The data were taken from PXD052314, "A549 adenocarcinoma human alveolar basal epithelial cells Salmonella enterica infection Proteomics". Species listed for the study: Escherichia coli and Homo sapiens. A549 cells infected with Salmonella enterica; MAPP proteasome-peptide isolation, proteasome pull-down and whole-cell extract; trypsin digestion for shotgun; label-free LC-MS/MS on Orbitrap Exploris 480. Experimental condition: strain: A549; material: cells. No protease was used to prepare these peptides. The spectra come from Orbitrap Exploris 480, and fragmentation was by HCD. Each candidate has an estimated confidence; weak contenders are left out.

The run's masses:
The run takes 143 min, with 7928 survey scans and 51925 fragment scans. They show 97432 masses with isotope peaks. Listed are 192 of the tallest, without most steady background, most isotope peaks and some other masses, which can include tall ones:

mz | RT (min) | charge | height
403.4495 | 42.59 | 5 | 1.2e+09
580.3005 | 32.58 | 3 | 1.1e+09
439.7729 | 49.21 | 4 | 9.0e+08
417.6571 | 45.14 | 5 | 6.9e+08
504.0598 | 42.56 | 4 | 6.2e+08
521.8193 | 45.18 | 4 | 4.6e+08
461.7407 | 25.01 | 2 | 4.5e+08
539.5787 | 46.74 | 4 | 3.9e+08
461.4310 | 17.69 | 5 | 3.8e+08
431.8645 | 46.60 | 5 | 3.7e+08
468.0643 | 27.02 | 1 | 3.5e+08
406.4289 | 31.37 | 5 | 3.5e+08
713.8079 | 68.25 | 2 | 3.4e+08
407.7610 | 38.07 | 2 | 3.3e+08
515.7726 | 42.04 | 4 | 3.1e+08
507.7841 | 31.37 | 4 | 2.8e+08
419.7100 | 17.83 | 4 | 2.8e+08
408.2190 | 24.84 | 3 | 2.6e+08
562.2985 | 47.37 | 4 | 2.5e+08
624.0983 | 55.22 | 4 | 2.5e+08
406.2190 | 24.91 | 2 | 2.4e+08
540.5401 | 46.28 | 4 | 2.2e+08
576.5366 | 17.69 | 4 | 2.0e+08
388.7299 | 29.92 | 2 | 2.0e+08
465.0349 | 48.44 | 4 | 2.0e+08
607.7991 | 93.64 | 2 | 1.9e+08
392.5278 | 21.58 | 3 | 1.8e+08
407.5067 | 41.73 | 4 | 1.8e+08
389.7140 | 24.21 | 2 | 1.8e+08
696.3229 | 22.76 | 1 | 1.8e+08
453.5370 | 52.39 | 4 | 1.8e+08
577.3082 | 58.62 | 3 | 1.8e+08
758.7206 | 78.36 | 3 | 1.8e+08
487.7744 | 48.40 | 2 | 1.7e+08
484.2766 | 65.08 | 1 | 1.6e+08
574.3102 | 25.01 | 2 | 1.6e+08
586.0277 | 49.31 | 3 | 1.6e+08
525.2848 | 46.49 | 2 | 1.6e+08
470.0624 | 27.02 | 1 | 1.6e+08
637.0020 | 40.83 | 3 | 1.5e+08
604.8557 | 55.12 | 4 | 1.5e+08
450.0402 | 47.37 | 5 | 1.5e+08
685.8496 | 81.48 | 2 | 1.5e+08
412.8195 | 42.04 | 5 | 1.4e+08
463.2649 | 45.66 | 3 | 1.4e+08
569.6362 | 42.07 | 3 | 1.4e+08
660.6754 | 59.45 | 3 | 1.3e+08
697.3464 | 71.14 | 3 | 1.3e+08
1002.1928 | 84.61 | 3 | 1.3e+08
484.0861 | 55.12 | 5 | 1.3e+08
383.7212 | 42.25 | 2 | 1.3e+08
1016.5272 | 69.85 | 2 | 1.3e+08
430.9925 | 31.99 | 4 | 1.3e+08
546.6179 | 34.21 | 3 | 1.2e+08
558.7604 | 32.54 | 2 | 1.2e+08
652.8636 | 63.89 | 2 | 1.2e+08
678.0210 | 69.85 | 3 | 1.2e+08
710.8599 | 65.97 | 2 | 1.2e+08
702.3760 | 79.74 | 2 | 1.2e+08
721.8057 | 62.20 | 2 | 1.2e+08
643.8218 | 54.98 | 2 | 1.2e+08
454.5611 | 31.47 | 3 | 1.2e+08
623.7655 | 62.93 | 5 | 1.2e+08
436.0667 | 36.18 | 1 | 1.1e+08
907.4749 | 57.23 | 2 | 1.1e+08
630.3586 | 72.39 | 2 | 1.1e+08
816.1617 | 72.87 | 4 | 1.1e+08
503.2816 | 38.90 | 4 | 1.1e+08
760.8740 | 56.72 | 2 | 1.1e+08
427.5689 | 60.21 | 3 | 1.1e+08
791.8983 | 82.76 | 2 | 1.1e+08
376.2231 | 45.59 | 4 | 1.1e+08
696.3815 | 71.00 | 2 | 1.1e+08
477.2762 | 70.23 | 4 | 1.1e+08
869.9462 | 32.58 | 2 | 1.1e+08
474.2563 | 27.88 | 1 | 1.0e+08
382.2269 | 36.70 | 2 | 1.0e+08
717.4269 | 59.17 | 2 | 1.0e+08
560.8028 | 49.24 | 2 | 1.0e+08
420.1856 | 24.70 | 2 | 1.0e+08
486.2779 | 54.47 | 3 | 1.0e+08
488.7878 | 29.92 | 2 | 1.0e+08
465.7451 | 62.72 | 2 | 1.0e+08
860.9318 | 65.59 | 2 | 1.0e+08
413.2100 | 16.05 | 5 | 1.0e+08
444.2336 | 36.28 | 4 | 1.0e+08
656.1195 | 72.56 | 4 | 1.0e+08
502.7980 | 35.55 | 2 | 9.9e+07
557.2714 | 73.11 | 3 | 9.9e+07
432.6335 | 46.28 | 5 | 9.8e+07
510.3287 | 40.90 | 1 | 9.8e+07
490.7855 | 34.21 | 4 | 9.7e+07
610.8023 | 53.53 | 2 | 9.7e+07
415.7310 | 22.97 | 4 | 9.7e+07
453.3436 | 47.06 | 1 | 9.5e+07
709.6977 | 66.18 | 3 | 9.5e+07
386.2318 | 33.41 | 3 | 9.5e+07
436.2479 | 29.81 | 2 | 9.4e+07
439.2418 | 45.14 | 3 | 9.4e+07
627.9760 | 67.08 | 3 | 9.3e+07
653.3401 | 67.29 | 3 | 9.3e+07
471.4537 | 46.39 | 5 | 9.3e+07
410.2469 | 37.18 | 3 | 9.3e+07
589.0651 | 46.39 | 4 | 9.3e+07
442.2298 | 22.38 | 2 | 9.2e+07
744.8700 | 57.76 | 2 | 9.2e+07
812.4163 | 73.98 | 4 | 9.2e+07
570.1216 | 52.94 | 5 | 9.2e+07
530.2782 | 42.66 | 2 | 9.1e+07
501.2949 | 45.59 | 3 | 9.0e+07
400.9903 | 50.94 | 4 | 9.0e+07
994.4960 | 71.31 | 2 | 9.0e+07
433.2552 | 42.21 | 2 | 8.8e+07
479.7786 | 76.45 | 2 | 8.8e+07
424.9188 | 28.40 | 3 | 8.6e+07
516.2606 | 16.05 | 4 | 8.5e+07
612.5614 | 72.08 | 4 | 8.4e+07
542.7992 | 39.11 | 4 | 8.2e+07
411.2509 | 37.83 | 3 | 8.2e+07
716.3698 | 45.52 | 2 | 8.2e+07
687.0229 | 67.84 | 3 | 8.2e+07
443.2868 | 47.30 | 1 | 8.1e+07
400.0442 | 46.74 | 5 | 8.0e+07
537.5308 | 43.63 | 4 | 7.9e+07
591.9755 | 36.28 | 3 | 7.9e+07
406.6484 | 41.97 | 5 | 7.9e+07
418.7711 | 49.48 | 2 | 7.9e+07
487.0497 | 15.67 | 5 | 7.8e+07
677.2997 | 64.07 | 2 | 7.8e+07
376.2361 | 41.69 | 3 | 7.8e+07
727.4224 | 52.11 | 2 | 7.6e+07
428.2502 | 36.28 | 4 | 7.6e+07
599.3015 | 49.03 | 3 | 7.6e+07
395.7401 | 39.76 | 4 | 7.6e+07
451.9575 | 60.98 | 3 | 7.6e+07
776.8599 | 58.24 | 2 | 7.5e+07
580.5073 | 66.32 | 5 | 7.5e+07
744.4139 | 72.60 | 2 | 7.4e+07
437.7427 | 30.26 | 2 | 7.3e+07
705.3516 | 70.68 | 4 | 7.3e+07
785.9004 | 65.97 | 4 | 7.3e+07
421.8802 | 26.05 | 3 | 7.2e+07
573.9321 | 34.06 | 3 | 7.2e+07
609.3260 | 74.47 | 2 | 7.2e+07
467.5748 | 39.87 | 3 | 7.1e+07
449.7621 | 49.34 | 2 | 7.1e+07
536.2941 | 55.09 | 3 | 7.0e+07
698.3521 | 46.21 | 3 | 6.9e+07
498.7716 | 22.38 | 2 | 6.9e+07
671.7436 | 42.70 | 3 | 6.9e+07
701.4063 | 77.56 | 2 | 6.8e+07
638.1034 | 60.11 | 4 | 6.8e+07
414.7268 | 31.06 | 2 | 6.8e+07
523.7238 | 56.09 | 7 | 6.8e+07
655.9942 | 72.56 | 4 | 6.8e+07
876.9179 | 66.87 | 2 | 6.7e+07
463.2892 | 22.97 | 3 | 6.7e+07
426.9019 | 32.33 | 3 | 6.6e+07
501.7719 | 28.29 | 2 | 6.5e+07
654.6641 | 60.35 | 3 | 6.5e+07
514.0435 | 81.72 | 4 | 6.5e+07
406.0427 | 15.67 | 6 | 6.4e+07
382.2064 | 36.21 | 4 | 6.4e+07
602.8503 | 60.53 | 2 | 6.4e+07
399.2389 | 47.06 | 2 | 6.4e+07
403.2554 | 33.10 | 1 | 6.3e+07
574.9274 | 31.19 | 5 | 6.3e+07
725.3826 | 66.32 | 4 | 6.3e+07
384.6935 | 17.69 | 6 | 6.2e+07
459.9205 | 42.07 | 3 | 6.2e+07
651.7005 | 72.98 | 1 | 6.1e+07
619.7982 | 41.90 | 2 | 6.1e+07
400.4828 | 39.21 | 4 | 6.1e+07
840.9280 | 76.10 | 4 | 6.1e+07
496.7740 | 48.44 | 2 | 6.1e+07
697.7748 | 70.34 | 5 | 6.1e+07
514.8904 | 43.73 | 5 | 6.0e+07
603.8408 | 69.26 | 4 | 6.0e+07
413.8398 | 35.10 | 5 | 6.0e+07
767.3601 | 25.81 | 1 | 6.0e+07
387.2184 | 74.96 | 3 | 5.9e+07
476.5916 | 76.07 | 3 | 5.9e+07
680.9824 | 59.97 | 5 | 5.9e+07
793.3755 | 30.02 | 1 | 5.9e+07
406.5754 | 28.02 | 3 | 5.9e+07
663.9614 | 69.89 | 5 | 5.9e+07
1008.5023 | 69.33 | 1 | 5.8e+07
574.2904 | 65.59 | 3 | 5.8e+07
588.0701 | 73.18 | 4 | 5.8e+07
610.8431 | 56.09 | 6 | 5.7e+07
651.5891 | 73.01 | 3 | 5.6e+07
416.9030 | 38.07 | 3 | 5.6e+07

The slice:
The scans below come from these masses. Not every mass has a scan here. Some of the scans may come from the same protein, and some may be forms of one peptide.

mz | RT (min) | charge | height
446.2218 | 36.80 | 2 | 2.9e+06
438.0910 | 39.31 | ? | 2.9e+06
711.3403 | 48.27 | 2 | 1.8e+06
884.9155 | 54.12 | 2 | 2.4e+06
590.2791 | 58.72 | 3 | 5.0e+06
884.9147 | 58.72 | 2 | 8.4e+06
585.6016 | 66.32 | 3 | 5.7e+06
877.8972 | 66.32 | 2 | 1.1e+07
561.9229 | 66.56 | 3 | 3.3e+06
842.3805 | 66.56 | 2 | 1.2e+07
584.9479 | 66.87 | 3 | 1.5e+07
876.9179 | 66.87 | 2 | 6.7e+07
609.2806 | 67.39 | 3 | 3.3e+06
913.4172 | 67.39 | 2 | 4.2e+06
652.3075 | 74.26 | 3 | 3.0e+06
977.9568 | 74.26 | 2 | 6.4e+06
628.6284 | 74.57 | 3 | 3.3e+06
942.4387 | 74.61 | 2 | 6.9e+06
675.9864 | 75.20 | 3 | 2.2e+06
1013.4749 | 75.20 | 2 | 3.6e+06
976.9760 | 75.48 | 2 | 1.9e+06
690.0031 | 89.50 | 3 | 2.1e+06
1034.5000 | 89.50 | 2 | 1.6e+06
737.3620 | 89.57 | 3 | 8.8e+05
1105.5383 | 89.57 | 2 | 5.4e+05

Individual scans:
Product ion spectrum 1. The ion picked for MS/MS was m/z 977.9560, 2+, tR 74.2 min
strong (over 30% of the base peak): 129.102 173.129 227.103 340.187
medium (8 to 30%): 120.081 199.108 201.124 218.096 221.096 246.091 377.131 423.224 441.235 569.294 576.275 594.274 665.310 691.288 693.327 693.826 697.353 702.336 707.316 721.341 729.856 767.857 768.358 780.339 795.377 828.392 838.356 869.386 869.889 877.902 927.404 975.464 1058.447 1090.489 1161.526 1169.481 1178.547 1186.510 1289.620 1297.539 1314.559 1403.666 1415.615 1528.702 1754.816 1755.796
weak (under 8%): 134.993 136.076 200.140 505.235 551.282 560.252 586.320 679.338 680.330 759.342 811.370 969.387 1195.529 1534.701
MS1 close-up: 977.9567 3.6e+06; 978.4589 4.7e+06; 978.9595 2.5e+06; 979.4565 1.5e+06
Peak annotations: 120.081 -> imm F | 173.129 -> a2 | 201.124 -> b2 | 221.096 -> y2 | 340.187 -> int(PEL) | 377.131 -> int(NMM) | 441.235 -> int(PELT) | 569.294 -> int(PELTQ) | 594.274 -> y5 | 665.310 -> y6 | 697.353 -> int(PELTQQ) | 780.339 -> y7 | 869.386 -> y15-NH3^2 | 869.889 -> y15-NH3^2 iso1 | 877.902 -> y15^2 | 927.404 -> y8 | 1058.447 -> y9 | 1169.481 -> y10-NH3 | 1186.510 -> y10 | 1297.539 -> y11-NH3 | 1314.559 -> y11 | 1415.615 -> y12 | 1528.702 -> y13 | 1754.816 -> y15
Proposed sequence: TVPELTQQMFDAKNMMA
Est. probability: 99%
Not ruled out: none found
From: Tubulin beta-4B chain (TUBB4B, P68371) (or a close relative)

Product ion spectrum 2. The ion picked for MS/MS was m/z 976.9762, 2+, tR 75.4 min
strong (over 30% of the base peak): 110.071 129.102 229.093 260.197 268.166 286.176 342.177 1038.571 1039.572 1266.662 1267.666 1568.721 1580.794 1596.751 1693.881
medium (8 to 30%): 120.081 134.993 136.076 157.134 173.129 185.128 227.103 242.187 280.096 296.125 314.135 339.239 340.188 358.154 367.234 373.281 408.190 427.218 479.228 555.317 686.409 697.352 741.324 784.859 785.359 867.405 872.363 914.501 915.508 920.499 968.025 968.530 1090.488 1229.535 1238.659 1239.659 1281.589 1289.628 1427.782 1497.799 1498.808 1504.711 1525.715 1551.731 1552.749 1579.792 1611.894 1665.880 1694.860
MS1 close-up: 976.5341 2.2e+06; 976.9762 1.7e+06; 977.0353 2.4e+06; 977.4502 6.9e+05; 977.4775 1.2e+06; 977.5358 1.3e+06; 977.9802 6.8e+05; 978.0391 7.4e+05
Peak annotations: 120.081 -> imm F | 157.134 -> a2 | 185.128 -> b2 | 268.166 -> b3-H2O | 286.176 -> b3 | 340.188 -> int(PEL) | 367.234 -> b4-H2O | 427.218 -> int(TVPE) | 479.228 -> y4 | 697.352 -> int(PELTQQ) | 741.324 -> y6 | 784.859 -> y13^2 | 785.359 -> y13^2 iso1 | 872.363 -> y7 | 1229.535 -> y10 | 1568.721 -> y13
Proposed sequence: ALTVPELTQQMFDSKNM
Est. probability: 60%
Not ruled out: ALTVPELTQQMFDAKNM(+15.99), probability 25%
Further peaks fit a co-eluting peptide: NNLLAGLRGEPMPSELKL [z=2] - 229.093 -> b2 | 260.197 -> y2 | 342.177 -> b3 | 373.281 -> y3 | 686.409 -> y6 | 914.501 -> y8 | 1038.571 -> b10 | 1266.662 -> b12 | 1579.792 -> b15

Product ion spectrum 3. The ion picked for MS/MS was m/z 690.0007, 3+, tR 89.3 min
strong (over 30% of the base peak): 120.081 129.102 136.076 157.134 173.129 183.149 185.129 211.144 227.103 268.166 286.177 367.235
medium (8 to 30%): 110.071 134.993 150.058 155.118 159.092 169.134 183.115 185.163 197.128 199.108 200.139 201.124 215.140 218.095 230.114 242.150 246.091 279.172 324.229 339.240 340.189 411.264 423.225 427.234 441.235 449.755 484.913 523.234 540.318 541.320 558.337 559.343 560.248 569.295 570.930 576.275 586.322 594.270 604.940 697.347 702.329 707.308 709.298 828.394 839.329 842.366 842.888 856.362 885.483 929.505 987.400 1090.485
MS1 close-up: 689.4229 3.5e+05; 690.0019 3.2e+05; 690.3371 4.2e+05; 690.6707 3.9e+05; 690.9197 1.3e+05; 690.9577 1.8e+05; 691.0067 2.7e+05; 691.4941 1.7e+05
Peak annotations: 120.081 -> imm F | 150.058 -> y1 | 157.134 -> a2 | 185.129 -> b2 | 268.166 -> b3-H2O | 286.177 -> b3 | 367.235 -> b4-H2O | 441.235 -> int(PELT) | 523.234 -> y4 | 594.270 -> y5 | 697.347 -> int(PELTQQ) | 709.298 -> y6 | 839.329 -> y7-NH3 | 842.366 -> y14^2 | 856.362 -> y7 | 987.400 -> y8
Proposed sequence: ALTVPELTQQMFDAKNMM
Est. probability: 99%
Not ruled out: none found
From: Tubulin beta-4B chain (TUBB4B, P68371) (or a close relative)

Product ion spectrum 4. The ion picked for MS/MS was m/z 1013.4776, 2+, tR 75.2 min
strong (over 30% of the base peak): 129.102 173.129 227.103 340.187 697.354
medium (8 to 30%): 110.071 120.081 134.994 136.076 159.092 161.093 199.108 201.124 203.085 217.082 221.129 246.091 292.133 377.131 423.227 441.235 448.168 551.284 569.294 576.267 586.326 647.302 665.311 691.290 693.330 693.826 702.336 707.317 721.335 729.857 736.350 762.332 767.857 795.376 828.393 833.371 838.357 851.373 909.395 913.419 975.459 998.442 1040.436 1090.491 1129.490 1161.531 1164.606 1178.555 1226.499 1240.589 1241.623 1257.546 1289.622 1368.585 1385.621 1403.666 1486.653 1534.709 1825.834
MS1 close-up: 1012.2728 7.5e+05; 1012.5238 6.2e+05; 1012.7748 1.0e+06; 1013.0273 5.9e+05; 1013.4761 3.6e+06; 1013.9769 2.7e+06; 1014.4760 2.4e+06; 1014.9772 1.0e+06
Compared with scan 1, the neutral mass is about 71.04 Da heavier. Recurring here: scan 1's b2. Moved by the same mass: that scan's y2 to 292.133 (y3 here), y5 to 665.311 (y6 here), y6 to 736.350 (y7 here), y7 to 851.373 (y8 here), y8 to 998.442 (y9 here).
Peak annotations: 120.081 -> imm F | 161.093 -> y2 | 173.129 -> a2 | 201.124 -> b2 | 292.133 -> y3 | 340.187 -> int(PEL) | 377.131 -> int(NMM) | 441.235 -> int(PELT) | 448.168 -> int(NMMA) | 569.294 -> int(PELTQ) | 665.311 -> y6 | 697.354 -> int(PELTQQ) | 736.350 -> y7 | 833.371 -> y8-H2O | 851.373 -> y8 | 913.419 -> y16^2 | 998.442 -> y9 | 1129.490 -> y10 | 1257.546 -> y11 | 1368.585 -> y12-NH3 | 1486.653 -> y13 | 1825.834 -> y16
Proposed sequence: TVPELTQQMFDAKNMMAA
Est. probability: 99%
Not ruled out: none found
From: Tubulin beta-4B chain (TUBB4B, P68371) (or a close relative)

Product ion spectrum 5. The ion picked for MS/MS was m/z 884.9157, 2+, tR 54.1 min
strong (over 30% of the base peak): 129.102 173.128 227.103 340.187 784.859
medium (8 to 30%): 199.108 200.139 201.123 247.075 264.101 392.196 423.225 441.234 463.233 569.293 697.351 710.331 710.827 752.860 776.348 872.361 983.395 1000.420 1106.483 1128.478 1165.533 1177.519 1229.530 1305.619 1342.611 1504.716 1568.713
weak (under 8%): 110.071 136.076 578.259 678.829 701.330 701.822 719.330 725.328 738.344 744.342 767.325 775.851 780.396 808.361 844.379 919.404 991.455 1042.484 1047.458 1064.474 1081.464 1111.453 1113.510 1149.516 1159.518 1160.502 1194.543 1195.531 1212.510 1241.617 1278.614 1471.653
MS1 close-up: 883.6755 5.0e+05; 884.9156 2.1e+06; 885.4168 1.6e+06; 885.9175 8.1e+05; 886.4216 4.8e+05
Relative to scan 1, this peptide measures about 186.08 Da lighter. Shared peaks include scan 1's b2. Moved by the same mass: scan 1's y9 to 872.361 (y7 here), y10 to 1000.420 (y8 here), y11 to 1128.478 (y9 here), y12 to 1229.530 (y10 here), y13 to 1342.611 (y11 here).
Peak annotations: 173.128 -> a2 | 199.108 -> int(PE-CO) | 200.139 -> int(AK) | 201.123 -> b2 | 227.103 -> int(PE) | 247.075 -> y2-NH3 | 264.101 -> y2 | 340.187 -> int(PEL) | 392.196 -> y3 | 441.234 -> int(PELT) | 463.233 -> y4 | 569.293 -> int(PELTQ) | 578.259 -> y5 | 697.351 -> int(PELTQQ) | 725.328 -> y6 | 752.860 -> y13-CH4SO^2 | 775.851 -> y13-H2O^2 | 776.348 -> y13-NH3^2 | 784.859 -> y13^2 | 808.361 -> y7-CH4SO | 872.361 -> y7 | 983.395 -> y8-NH3 | 1000.420 -> y8 | 1111.453 -> y9-NH3 | 1128.478 -> y9 | 1165.533 -> y10-CH4SO | 1212.510 -> y10-NH3 | 1229.530 -> y10 | 1278.614 -> y11-CH4SO | 1342.611 -> y11 | 1471.653 -> y12 | 1504.716 -> y13-CH4SO | 1568.713 -> y13
Proposed sequence: TVPELTQQM(+15.99)FDAKNM
Est. probability: 99%
Not ruled out: none found
From: Tubulin beta-4B chain (TUBB4B, P68371) (or a close relative)

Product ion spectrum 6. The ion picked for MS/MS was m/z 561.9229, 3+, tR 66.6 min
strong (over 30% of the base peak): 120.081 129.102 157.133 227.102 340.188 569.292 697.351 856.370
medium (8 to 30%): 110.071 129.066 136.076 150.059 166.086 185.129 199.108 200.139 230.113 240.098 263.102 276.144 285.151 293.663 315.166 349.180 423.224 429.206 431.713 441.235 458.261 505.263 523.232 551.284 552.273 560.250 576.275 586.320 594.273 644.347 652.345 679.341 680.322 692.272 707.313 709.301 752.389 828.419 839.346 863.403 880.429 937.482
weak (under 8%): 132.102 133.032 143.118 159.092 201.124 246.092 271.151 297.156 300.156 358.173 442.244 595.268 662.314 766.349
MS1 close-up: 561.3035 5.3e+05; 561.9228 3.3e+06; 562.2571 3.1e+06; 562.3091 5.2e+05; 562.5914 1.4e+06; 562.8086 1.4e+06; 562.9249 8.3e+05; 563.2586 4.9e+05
Relative to scan 3, this peptide measures about 384.23 Da lighter. Recurring here: that scan's y1, y4, y5, y6 and y7.
Peak annotations: 120.081 -> imm F | 150.059 -> y1 | 199.108 -> a2 | 200.139 -> int(AK) | 227.102 -> b2 | 230.113 -> int(TQ) | 246.092 -> int(NM) | 263.102 -> int(FD) | 315.166 -> int(DAK) | 340.188 -> b3 | 358.173 -> int(TQQ) | 423.224 -> b4-H2O | 429.206 -> int(DAKN) | 441.235 -> b4 | 523.232 -> y4 | 551.284 -> b5-H2O | 569.292 -> b5 | 594.273 -> y5 | 679.341 -> b6-H2O | 680.322 -> b6-NH3 | 692.272 -> y6-NH3 | 697.351 -> b6 | 709.301 -> y6 | 839.346 -> y7-NH3 | 856.370 -> y7
Proposed sequence: PELTQQMFDAKNMM
Est. probability: 99%
Not ruled out: none found
From: Tubulin beta-4B chain (TUBB4B, P68371) (or a close relative)

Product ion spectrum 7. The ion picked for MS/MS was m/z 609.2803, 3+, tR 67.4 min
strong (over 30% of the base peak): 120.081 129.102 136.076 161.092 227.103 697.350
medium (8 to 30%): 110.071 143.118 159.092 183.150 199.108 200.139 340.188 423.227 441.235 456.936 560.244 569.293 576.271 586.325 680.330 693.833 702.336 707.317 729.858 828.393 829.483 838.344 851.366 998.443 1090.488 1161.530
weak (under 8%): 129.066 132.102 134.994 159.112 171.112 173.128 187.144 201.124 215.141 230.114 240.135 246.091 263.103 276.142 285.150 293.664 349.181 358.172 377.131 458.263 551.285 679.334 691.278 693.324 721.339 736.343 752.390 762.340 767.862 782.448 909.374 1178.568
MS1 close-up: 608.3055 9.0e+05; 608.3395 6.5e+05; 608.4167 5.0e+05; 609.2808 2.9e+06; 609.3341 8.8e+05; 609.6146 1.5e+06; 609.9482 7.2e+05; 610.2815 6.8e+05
Against scan 6, the neutral mass is about 142.07 Da heavier. Recurring here: that scan's b2, b3, b4, b5 and b6. Shifted by that mass: that scan's y5 to 736.343 (y7 here), y6 to 851.366 (y8 here), y7 to 998.443 (y9 here).
Peak annotations: 120.081 -> imm F | 161.092 -> y2 | 187.144 -> int(LT-CO) | 199.108 -> a2 | 200.139 -> int(AK) | 215.141 -> int(LT) | 227.103 -> b2 | 230.114 -> int(TQ) | 246.091 -> int(NM) | 263.103 -> int(FD) | 340.188 -> b3 | 358.172 -> int(TQQ) | 377.131 -> int(NMM) | 423.227 -> b4-H2O | 441.235 -> b4 | 551.285 -> b5-H2O | 569.293 -> b5 | 679.334 -> b6-H2O | 680.330 -> b6-NH3 | 693.324 -> b12-H2O^2 | 697.350 -> b6 | 702.336 -> b12^2 | 736.343 -> y7 | 767.862 -> b13^2 | 828.393 -> b7 | 851.366 -> y8 | 998.443 -> y9 | 1090.488 -> b9 | 1161.530 -> b10
Proposed sequence: PELTQQMFDAKNMMAA
Est. probability: 99%
Not ruled out: none found
From: Tubulin beta-4B chain (TUBB4B, P68371) (or a close relative)

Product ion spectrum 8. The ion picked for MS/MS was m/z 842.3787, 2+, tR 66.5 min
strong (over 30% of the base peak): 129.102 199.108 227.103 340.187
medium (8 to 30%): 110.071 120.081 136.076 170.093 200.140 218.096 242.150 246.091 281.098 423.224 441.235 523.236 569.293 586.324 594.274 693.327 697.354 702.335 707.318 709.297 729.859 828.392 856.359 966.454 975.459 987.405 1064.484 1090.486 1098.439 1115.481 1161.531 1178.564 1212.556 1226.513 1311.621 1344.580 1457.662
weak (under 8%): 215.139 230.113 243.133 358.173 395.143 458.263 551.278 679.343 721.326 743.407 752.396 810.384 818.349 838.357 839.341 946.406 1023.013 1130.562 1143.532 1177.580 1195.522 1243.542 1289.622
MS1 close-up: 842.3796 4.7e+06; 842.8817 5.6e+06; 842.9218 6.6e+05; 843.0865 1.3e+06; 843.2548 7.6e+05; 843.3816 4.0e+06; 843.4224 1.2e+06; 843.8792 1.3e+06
The same neutral mass as scan 6, in a different charge state and at about the same time. Shared peaks include scan 6's b3, b4, b5, b6, y4, y5, y6 and y7.
Peak annotations: 120.081 -> imm F | 199.108 -> a2 | 200.140 -> int(AK) | 215.139 -> int(LT) | 218.096 -> int(NM-CO) | 227.103 -> b2 | 230.113 -> int(TQ) | 243.133 -> int(EL) | 246.091 -> int(NM) | 281.098 -> y2 | 340.187 -> b3 | 358.173 -> int(TQQ) | 395.143 -> y3 | 423.224 -> b4-H2O | 441.235 -> b4 | 523.236 -> y4 | 551.278 -> b5-H2O | 569.293 -> b5 | 594.274 -> y5 | 679.343 -> b6-H2O | 693.327 -> b12-H2O^2 | 697.354 -> b6 | 702.335 -> b12^2 | 709.297 -> y6 | 810.384 -> b7-H2O | 828.392 -> b7 | 838.357 -> y7-H2O | 839.341 -> y7-NH3 | 856.359 -> y7 | 975.459 -> b8 | 987.405 -> y8 | 1090.486 -> b9 | 1098.439 -> y9-NH3 | 1115.481 -> y9 | 1161.531 -> b10 | 1226.513 -> y10-NH3 | 1243.542 -> y10 | 1289.622 -> b11 | 1344.580 -> y11 | 1457.662 -> y12
Proposed sequence: PELTQQMFDAKNMM
Est. probability: 99%
Not ruled out: none found
From: Tubulin beta-4B chain (TUBB4B, P68371) (or a close relative)

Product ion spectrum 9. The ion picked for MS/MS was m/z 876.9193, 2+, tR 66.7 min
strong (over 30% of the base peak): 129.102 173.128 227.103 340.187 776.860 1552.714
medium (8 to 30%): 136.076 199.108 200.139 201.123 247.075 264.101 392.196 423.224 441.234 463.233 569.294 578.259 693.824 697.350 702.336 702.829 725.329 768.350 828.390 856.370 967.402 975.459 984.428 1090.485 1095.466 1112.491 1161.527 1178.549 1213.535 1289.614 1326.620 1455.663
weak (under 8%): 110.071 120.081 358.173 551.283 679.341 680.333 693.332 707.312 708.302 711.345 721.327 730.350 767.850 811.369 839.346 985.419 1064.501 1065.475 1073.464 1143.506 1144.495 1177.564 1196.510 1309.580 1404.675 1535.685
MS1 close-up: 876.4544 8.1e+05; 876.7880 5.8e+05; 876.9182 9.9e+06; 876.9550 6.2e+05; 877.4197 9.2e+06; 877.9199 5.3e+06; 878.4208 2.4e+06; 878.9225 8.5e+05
Against scan 5, this peptide measures about 15.99 Da lighter. Shared peaks include scan 5's b2, y2, y3, y4, y5 and y6. Moved by the same mass: scan 5's y7 to 856.370, y8 to 984.428, y9 to 1112.491, y10 to 1213.535, y11 to 1326.620.
Peak annotations: 120.081 -> imm F | 173.128 -> a2 | 199.108 -> int(PE-CO) | 200.139 -> int(AK) | 201.123 -> b2 | 227.103 -> int(PE) | 247.075 -> y2-NH3 | 264.101 -> y2 | 340.187 -> int(PEL) | 358.173 -> int(TQQ) | 392.196 -> y3 | 441.234 -> int(PELT) | 463.233 -> y4 | 569.294 -> int(PELTQ) | 578.259 -> y5 | 697.350 -> int(PELTQQ) | 707.312 -> y6-H2O | 708.302 -> y6-NH3 | 725.329 -> y6 | 767.850 -> y13-H2O^2 | 768.350 -> y13-NH3^2 | 776.860 -> y13^2 | 839.346 -> y7-NH3 | 856.370 -> y7 | 967.402 -> y8-NH3 | 984.428 -> y8 | 1095.466 -> y9-NH3 | 1112.491 -> y9 | 1196.510 -> y10-NH3 | 1213.535 -> y10 | 1326.620 -> y11 | 1455.663 -> y12 | 1535.685 -> y13-NH3 | 1552.714 -> y13
Proposed sequence: TVPELTQQMFDAKNM
Est. probability: 99%
Not ruled out: none found
From: Tubulin beta-4B chain (TUBB4B, P68371) (or a close relative)

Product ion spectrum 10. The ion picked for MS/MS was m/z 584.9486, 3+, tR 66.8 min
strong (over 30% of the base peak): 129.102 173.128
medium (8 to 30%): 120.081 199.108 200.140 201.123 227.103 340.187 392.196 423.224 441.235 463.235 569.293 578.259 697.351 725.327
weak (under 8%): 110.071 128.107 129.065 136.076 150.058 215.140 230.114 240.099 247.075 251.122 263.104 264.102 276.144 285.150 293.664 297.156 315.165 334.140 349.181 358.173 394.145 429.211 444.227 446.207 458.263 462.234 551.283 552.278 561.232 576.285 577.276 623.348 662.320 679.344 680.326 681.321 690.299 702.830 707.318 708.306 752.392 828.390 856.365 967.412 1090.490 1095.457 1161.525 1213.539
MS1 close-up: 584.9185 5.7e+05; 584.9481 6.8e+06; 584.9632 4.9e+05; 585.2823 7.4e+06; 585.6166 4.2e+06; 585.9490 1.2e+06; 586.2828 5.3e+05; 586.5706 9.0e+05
Same neutral mass as scan 9, at another charge and at about the same time. Recurring here: scan 9's b2, y2, y3, y4, y5, y6, y7 and y10.
Peak annotations: 120.081 -> imm F | 150.058 -> y1 | 173.128 -> a2 | 199.108 -> int(PE-CO) | 200.140 -> int(AK) | 201.123 -> b2 | 215.140 -> int(LT) | 227.103 -> int(PE) | 230.114 -> int(TQ) | 247.075 -> y2-NH3 | 263.104 -> int(FD) | 264.102 -> y2 | 315.165 -> int(DAK) | 334.140 -> int(FDA) | 340.187 -> int(PEL) | 358.173 -> int(TQQ) | 392.196 -> y3 | 394.145 -> int(MFD) | 429.211 -> int(DAKN) | 441.235 -> int(PELT) | 446.207 -> y4-NH3 | 462.234 -> int(FDAK) | 463.235 -> y4 | 561.232 -> y5-NH3 | 569.293 -> int(PELTQ) | 578.259 -> y5 | 623.348 -> b6-H2O | 697.351 -> int(PELTQQ) | 707.318 -> y6-H2O | 708.306 -> y6-NH3 | 725.327 -> y6 | 752.392 -> b7-NH3 | 856.365 -> y7 | 967.412 -> y8-NH3 | 1095.457 -> y9-NH3 | 1213.539 -> y10
Proposed sequence: TVPELTQQMFDAKNM
Est. probability: 99%
Not ruled out: none found
From: Tubulin beta-4B chain (TUBB4B, P68371) (or a close relative)

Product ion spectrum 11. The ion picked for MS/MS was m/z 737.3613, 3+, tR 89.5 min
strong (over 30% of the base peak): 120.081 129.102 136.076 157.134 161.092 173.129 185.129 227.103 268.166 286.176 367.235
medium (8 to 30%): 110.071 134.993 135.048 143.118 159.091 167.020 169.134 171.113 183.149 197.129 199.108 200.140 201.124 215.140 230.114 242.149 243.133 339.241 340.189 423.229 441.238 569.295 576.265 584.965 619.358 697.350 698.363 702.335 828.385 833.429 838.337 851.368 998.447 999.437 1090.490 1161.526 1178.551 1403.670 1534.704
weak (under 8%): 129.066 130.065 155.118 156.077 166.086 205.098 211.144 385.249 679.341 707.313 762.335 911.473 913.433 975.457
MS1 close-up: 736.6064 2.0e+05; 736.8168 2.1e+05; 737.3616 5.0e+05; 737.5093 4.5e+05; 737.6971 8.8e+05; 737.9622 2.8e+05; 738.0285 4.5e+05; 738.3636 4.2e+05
Against scan 3, the neutral mass is about 142.08 Da heavier. Recurring here: scan 3's b2 and b3. Shifted by that mass: scan 3's y7 to 998.447 (y9 here).
Peak annotations: 120.081 -> imm F | 157.134 -> a2 | 161.092 -> y2 | 185.129 -> b2 | 268.166 -> b3-H2O | 286.176 -> b3 | 340.189 -> int(PEL) | 367.235 -> b4-H2O | 385.249 -> b4 | 441.238 -> int(PELT) | 569.295 -> int(PELTQ) | 697.350 -> int(PELTQQ) | 998.447 -> y9
Proposed sequence: ALTVPELTQQMFDAKNMMAA
Est. probability: 90%
Not ruled out: none found
From: Tubulin beta-4B chain (TUBB4B, P68371) (or a close relative)

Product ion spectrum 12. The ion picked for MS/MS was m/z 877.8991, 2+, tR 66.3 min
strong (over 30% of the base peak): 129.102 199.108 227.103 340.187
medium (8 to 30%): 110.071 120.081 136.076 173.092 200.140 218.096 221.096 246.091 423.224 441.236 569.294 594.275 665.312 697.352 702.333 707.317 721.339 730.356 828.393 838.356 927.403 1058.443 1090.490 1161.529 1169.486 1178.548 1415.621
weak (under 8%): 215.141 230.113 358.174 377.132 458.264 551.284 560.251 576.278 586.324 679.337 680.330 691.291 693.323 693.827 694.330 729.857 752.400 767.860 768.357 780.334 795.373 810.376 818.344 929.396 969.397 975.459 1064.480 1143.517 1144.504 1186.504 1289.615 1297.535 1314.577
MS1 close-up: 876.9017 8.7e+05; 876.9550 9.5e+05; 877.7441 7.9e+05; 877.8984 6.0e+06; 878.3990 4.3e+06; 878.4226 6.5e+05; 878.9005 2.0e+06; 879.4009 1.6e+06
Compared with scan 7, the neutral mass is about 71.04 Da lighter. The peaks in common include that scan's b4, b5, b6, b7, b9, b10, b12^2 and b13^2. Shifted by that mass: that scan's y7 to 665.312 (y6 here), y8 to 780.334 (y7 here), y9 to 927.403 (y8 here).
Peak annotations: 120.081 -> imm F | 199.108 -> a2 | 200.140 -> int(AK) | 215.141 -> int(LT) | 218.096 -> int(NM-CO) | 221.096 -> y2 | 227.103 -> b2 | 230.113 -> int(TQ) | 246.091 -> int(NM) | 340.187 -> b3 | 358.174 -> int(TQQ) | 377.132 -> int(NMM) | 423.224 -> b4-H2O | 441.236 -> b4 | 551.284 -> b5-H2O | 569.294 -> b5 | 594.275 -> y5 | 665.312 -> y6 | 679.337 -> b6-H2O | 680.330 -> b6-NH3 | 693.323 -> b12-H2O^2 | 693.827 -> b12-NH3^2 | 694.330 -> b12-NH3^2 iso1 | 697.352 -> b6 | 702.333 -> b12^2 | 767.860 -> b13^2 | 768.357 -> b13^2 iso1 | 780.334 -> y7 | 810.376 -> b7-H2O | 828.393 -> b7 | 927.403 -> y8 | 975.459 -> b8 | 1058.443 -> y9 | 1090.490 -> b9 | 1143.517 -> b10-H2O | 1144.504 -> b10-NH3 | 1161.529 -> b10 | 1169.486 -> y10-NH3 | 1186.504 -> y10 | 1289.615 -> b11 | 1297.535 -> y11-NH3 | 1314.577 -> y11 | 1415.621 -> y12
Proposed sequence: PELTQQMFDAKNMMA
Est. probability: 99%
Not ruled out: none found
From: Tubulin beta-4B chain (TUBB4B, P68371) (or a close relative)

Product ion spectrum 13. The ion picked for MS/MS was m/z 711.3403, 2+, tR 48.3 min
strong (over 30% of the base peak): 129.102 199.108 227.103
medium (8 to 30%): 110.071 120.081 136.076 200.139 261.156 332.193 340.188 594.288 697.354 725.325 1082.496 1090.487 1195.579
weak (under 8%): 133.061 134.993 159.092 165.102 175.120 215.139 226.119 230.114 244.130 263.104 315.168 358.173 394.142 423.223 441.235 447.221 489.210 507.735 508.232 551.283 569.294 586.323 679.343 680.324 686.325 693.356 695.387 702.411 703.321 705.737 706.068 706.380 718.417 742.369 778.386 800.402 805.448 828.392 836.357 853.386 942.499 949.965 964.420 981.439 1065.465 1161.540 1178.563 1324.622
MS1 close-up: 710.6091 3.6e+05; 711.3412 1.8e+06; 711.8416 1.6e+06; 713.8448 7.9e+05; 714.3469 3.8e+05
Compared with scan 8, this peptide measures about 262.08 Da lighter. Recurring here: scan 8's b2, b3, b4, b5, b6, b7 and b9. Shifted by that mass: scan 8's y3 to 133.061 (y1 here), y4 to 261.156 (y2 here), y5 to 332.193 (y3 here), y6 to 447.221 (y4 here), y7 to 594.288 (y5 here).
Peak annotations: 120.081 -> imm F | 133.061 -> y1 | 199.108 -> a2 | 200.139 -> int(AK) | 215.139 -> int(LT) | 227.103 -> b2 | 230.114 -> int(TQ) | 244.130 -> y2-NH3 | 261.156 -> y2 | 263.104 -> int(FD) | 315.168 -> y3-NH3 | 332.193 -> y3 | 340.188 -> b3 | 358.173 -> int(TQQ) | 394.142 -> int(MFD) | 423.223 -> b4-H2O | 441.235 -> b4 | 447.221 -> y4 | 489.210 -> int(TQQM) | 551.283 -> b5-H2O | 569.294 -> b5 | 594.288 -> y5 | 679.343 -> b6-H2O | 680.324 -> b6-NH3 | 697.354 -> b6 | 725.325 -> y6 | 800.402 -> a7 | 828.392 -> b7 | 836.357 -> y7-NH3 | 853.386 -> y7 | 964.420 -> y8-NH3 | 981.439 -> y8 | 1065.465 -> y9-NH3 | 1082.496 -> y9 | 1090.487 -> b9 | 1178.563 -> y10-NH3 | 1195.579 -> y10 | 1324.622 -> y11
Proposed sequence: PELTQQMFDAKN
Est. probability: 99%
Not ruled out: none found
From: Tubulin beta-4B chain (TUBB4B, P68371) (or a close relative)

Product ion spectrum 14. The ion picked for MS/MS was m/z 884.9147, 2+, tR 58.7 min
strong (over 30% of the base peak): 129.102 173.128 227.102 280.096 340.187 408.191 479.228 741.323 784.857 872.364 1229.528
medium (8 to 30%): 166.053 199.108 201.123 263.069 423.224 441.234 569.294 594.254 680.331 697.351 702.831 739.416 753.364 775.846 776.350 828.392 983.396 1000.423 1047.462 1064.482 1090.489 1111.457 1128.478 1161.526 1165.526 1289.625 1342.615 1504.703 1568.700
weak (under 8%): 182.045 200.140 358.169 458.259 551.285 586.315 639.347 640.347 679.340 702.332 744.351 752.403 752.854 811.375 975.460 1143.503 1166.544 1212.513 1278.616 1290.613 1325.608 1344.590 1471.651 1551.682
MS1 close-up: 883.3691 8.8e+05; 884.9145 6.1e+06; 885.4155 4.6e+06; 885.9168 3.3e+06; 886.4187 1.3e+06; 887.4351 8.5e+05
Same precursor as scan 5, but 5 min later. A modification may sit on another residue here, which would move the fragments between the two sites. Recurring here: that scan's y7, y8, y9, y10, y11, y12, y13 and y13^2.
Peak annotations: 166.053 -> y1 | 173.128 -> a2 | 199.108 -> int(PE-CO) | 200.140 -> int(AK) | 201.123 -> b2 | 227.102 -> int(PE) | 263.069 -> y2-NH3 | 280.096 -> y2 | 340.187 -> int(PEL) | 358.169 -> int(TQQ) | 408.191 -> y3 | 441.234 -> int(PELT) | 479.228 -> y4 | 569.294 -> int(PELTQ) | 594.254 -> y5 | 697.351 -> int(PELTQQ) | 741.323 -> y6 | 752.854 -> y13-CH4SO^2 | 775.846 -> y13-H2O^2 | 776.350 -> y13-NH3^2 | 784.857 -> y13^2 | 872.364 -> y7 | 983.396 -> y8-NH3 | 1000.423 -> y8 | 1064.482 -> y9-CH4SO | 1111.457 -> y9-NH3 | 1128.478 -> y9 | 1165.526 -> y10-CH4SO | 1229.528 -> y10 | 1278.616 -> y11-CH4SO | 1290.613 -> b11 | 1342.615 -> y11 | 1471.651 -> y12 | 1504.703 -> y13-CH4SO | 1551.682 -> y13-NH3 | 1568.700 -> y13
Proposed sequence: TVPELTQQMFDAKNM(+15.99)
Est. probability: 99%
Not ruled out: none found
From: Tubulin beta-4B chain (TUBB4B, P68371) (or a close relative)

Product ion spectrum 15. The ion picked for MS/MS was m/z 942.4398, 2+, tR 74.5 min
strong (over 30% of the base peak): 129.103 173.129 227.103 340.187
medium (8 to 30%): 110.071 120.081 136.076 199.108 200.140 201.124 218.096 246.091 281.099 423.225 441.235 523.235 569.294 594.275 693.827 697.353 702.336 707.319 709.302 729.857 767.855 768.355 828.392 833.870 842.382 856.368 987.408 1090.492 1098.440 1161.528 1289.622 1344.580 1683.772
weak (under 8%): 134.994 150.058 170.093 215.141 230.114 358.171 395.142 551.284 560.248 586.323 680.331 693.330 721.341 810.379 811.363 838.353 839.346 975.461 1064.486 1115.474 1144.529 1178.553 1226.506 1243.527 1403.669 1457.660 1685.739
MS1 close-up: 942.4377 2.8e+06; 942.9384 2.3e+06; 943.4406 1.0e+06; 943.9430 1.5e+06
Against scan 1, this peptide measures about 71.03 Da lighter. The peaks in common include scan 1's b2. Shifted by that mass: that scan's y2 to 150.058 (y1 here), y5 to 523.235 (y4 here), y6 to 594.275 (y5 here), y7 to 709.302 (y6 here), y8 to 856.368 (y7 here).
Peak annotations: 120.081 -> imm F | 150.058 -> y1 | 173.129 -> a2 | 201.124 -> b2 | 281.099 -> y2 | 340.187 -> int(PEL) | 358.171 -> int(TQQ) | 395.142 -> y3 | 441.235 -> int(PELT) | 523.235 -> y4 | 569.294 -> int(PELTQ) | 594.275 -> y5 | 697.353 -> int(PELTQQ) | 709.302 -> y6 | 833.870 -> y14-NH3^2 | 838.353 -> y7-H2O | 839.346 -> y7-NH3 | 842.382 -> y14^2 | 856.368 -> y7 | 987.408 -> y8 | 1098.440 -> y9-NH3 | 1115.474 -> y9 | 1226.506 -> y10-NH3 | 1243.527 -> y10 | 1344.580 -> y11 | 1457.660 -> y12
Proposed sequence: TVPELTQQMFDAKNMM
Est. probability: 99%
Not ruled out: none found
From: Tubulin beta-4B chain (TUBB4B, P68371) (or a close relative)

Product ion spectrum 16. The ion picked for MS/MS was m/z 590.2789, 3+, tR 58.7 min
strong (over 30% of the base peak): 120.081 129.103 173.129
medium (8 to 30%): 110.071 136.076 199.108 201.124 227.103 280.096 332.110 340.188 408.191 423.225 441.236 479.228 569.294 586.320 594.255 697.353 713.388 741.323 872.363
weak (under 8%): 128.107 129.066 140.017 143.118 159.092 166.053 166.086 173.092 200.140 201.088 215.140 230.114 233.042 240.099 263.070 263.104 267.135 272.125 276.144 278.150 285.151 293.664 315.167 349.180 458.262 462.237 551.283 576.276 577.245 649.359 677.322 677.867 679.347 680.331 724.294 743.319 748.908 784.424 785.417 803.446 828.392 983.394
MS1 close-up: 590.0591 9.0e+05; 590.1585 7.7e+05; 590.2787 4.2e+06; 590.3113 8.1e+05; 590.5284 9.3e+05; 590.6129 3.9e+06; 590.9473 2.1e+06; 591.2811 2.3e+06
The same neutral mass as scan 14, at another charge and at about the same time. Shared peaks include that scan's b2, y1, y2, y3, y4, y5, y6 and y7.
Peak annotations: 120.081 -> imm F | 166.053 -> y1 | 173.129 -> a2 | 199.108 -> int(PE-CO) | 200.140 -> int(AK) | 201.124 -> b2 | 215.140 -> int(LT) | 227.103 -> int(PE) | 230.114 -> int(TQ) | 263.070 -> y2-NH3 | 263.104 -> int(FD) | 280.096 -> y2 | 315.167 -> int(DAK) | 340.188 -> int(PEL) | 408.191 -> y3 | 441.236 -> int(PELT) | 462.237 -> int(FDAK) | 479.228 -> y4 | 569.294 -> int(PELTQ) | 594.255 -> y5 | 677.322 -> y6-CH4SO | 697.353 -> int(PELTQQ) | 724.294 -> y6-NH3 | 741.323 -> y6 | 872.363 -> y7 | 983.394 -> y8-NH3
Proposed sequence: TVPELTQQMFDAKNM(+15.99)
Est. probability: 99%
Not ruled out: none found
From: Tubulin beta-4B chain (TUBB4B, P68371) (or a close relative)

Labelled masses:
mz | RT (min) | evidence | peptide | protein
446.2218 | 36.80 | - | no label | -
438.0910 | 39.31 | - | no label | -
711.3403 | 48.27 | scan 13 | PELTQQMFDAKN | TUBB4B (or a close relative)
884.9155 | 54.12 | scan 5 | TVPELTQQM(+15.99)FDAKNM | TUBB4B (or a close relative)
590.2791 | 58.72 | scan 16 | TVPELTQQMFDAKNM(+15.99) | TUBB4B (or a close relative)
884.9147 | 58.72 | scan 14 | TVPELTQQMFDAKNM(+15.99) | TUBB4B (or a close relative)
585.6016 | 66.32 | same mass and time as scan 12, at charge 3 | PELTQQMFDAKNMMA | TUBB4B (or a close relative)
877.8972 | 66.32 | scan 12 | PELTQQMFDAKNMMA | TUBB4B (or a close relative)
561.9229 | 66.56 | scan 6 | PELTQQMFDAKNMM | TUBB4B (or a close relative)
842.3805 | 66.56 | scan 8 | PELTQQMFDAKNMM | TUBB4B (or a close relative)
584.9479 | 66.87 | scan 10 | TVPELTQQMFDAKNM | TUBB4B (or a close relative)
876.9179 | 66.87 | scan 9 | TVPELTQQMFDAKNM | TUBB4B (or a close relative)
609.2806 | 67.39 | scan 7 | PELTQQMFDAKNMMAA | TUBB4B (or a close relative)
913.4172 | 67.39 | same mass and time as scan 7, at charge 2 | PELTQQMFDAKNMMAA | TUBB4B (or a close relative)
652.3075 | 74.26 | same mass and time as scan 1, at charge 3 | TVPELTQQMFDAKNMMA | TUBB4B (or a close relative)
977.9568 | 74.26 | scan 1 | TVPELTQQMFDAKNMMA | TUBB4B (or a close relative)
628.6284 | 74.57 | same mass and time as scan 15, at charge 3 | TVPELTQQMFDAKNMM | TUBB4B (or a close relative)
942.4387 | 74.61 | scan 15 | TVPELTQQMFDAKNMM | TUBB4B (or a close relative)
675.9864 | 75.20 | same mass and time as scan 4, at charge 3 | TVPELTQQMFDAKNMMAA | TUBB4B (or a close relative)
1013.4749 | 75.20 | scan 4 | TVPELTQQMFDAKNMMAA | TUBB4B (or a close relative)
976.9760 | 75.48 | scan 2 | ALTVPELTQQMFDSKNM (uncertain) | -
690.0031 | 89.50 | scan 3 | ALTVPELTQQMFDAKNMM | TUBB4B (or a close relative)
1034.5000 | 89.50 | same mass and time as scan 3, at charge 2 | ALTVPELTQQMFDAKNMM | TUBB4B (or a close relative)
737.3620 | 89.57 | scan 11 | ALTVPELTQQMFDAKNMMAA | TUBB4B (or a close relative)
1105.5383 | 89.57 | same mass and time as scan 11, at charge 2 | ALTVPELTQQMFDAKNMMAA | TUBB4B (or a close relative)

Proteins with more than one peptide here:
- Scans 1, 3, 4, 5, 6, 7, 8, 9, 10, 11, 12, 13, 14, 15 and 16: 10 peptides of Tubulin beta-4B chain (TUBB4B, P68371). These scans cover residues 283-302 of its 445 residues. Each could also come from a close relative.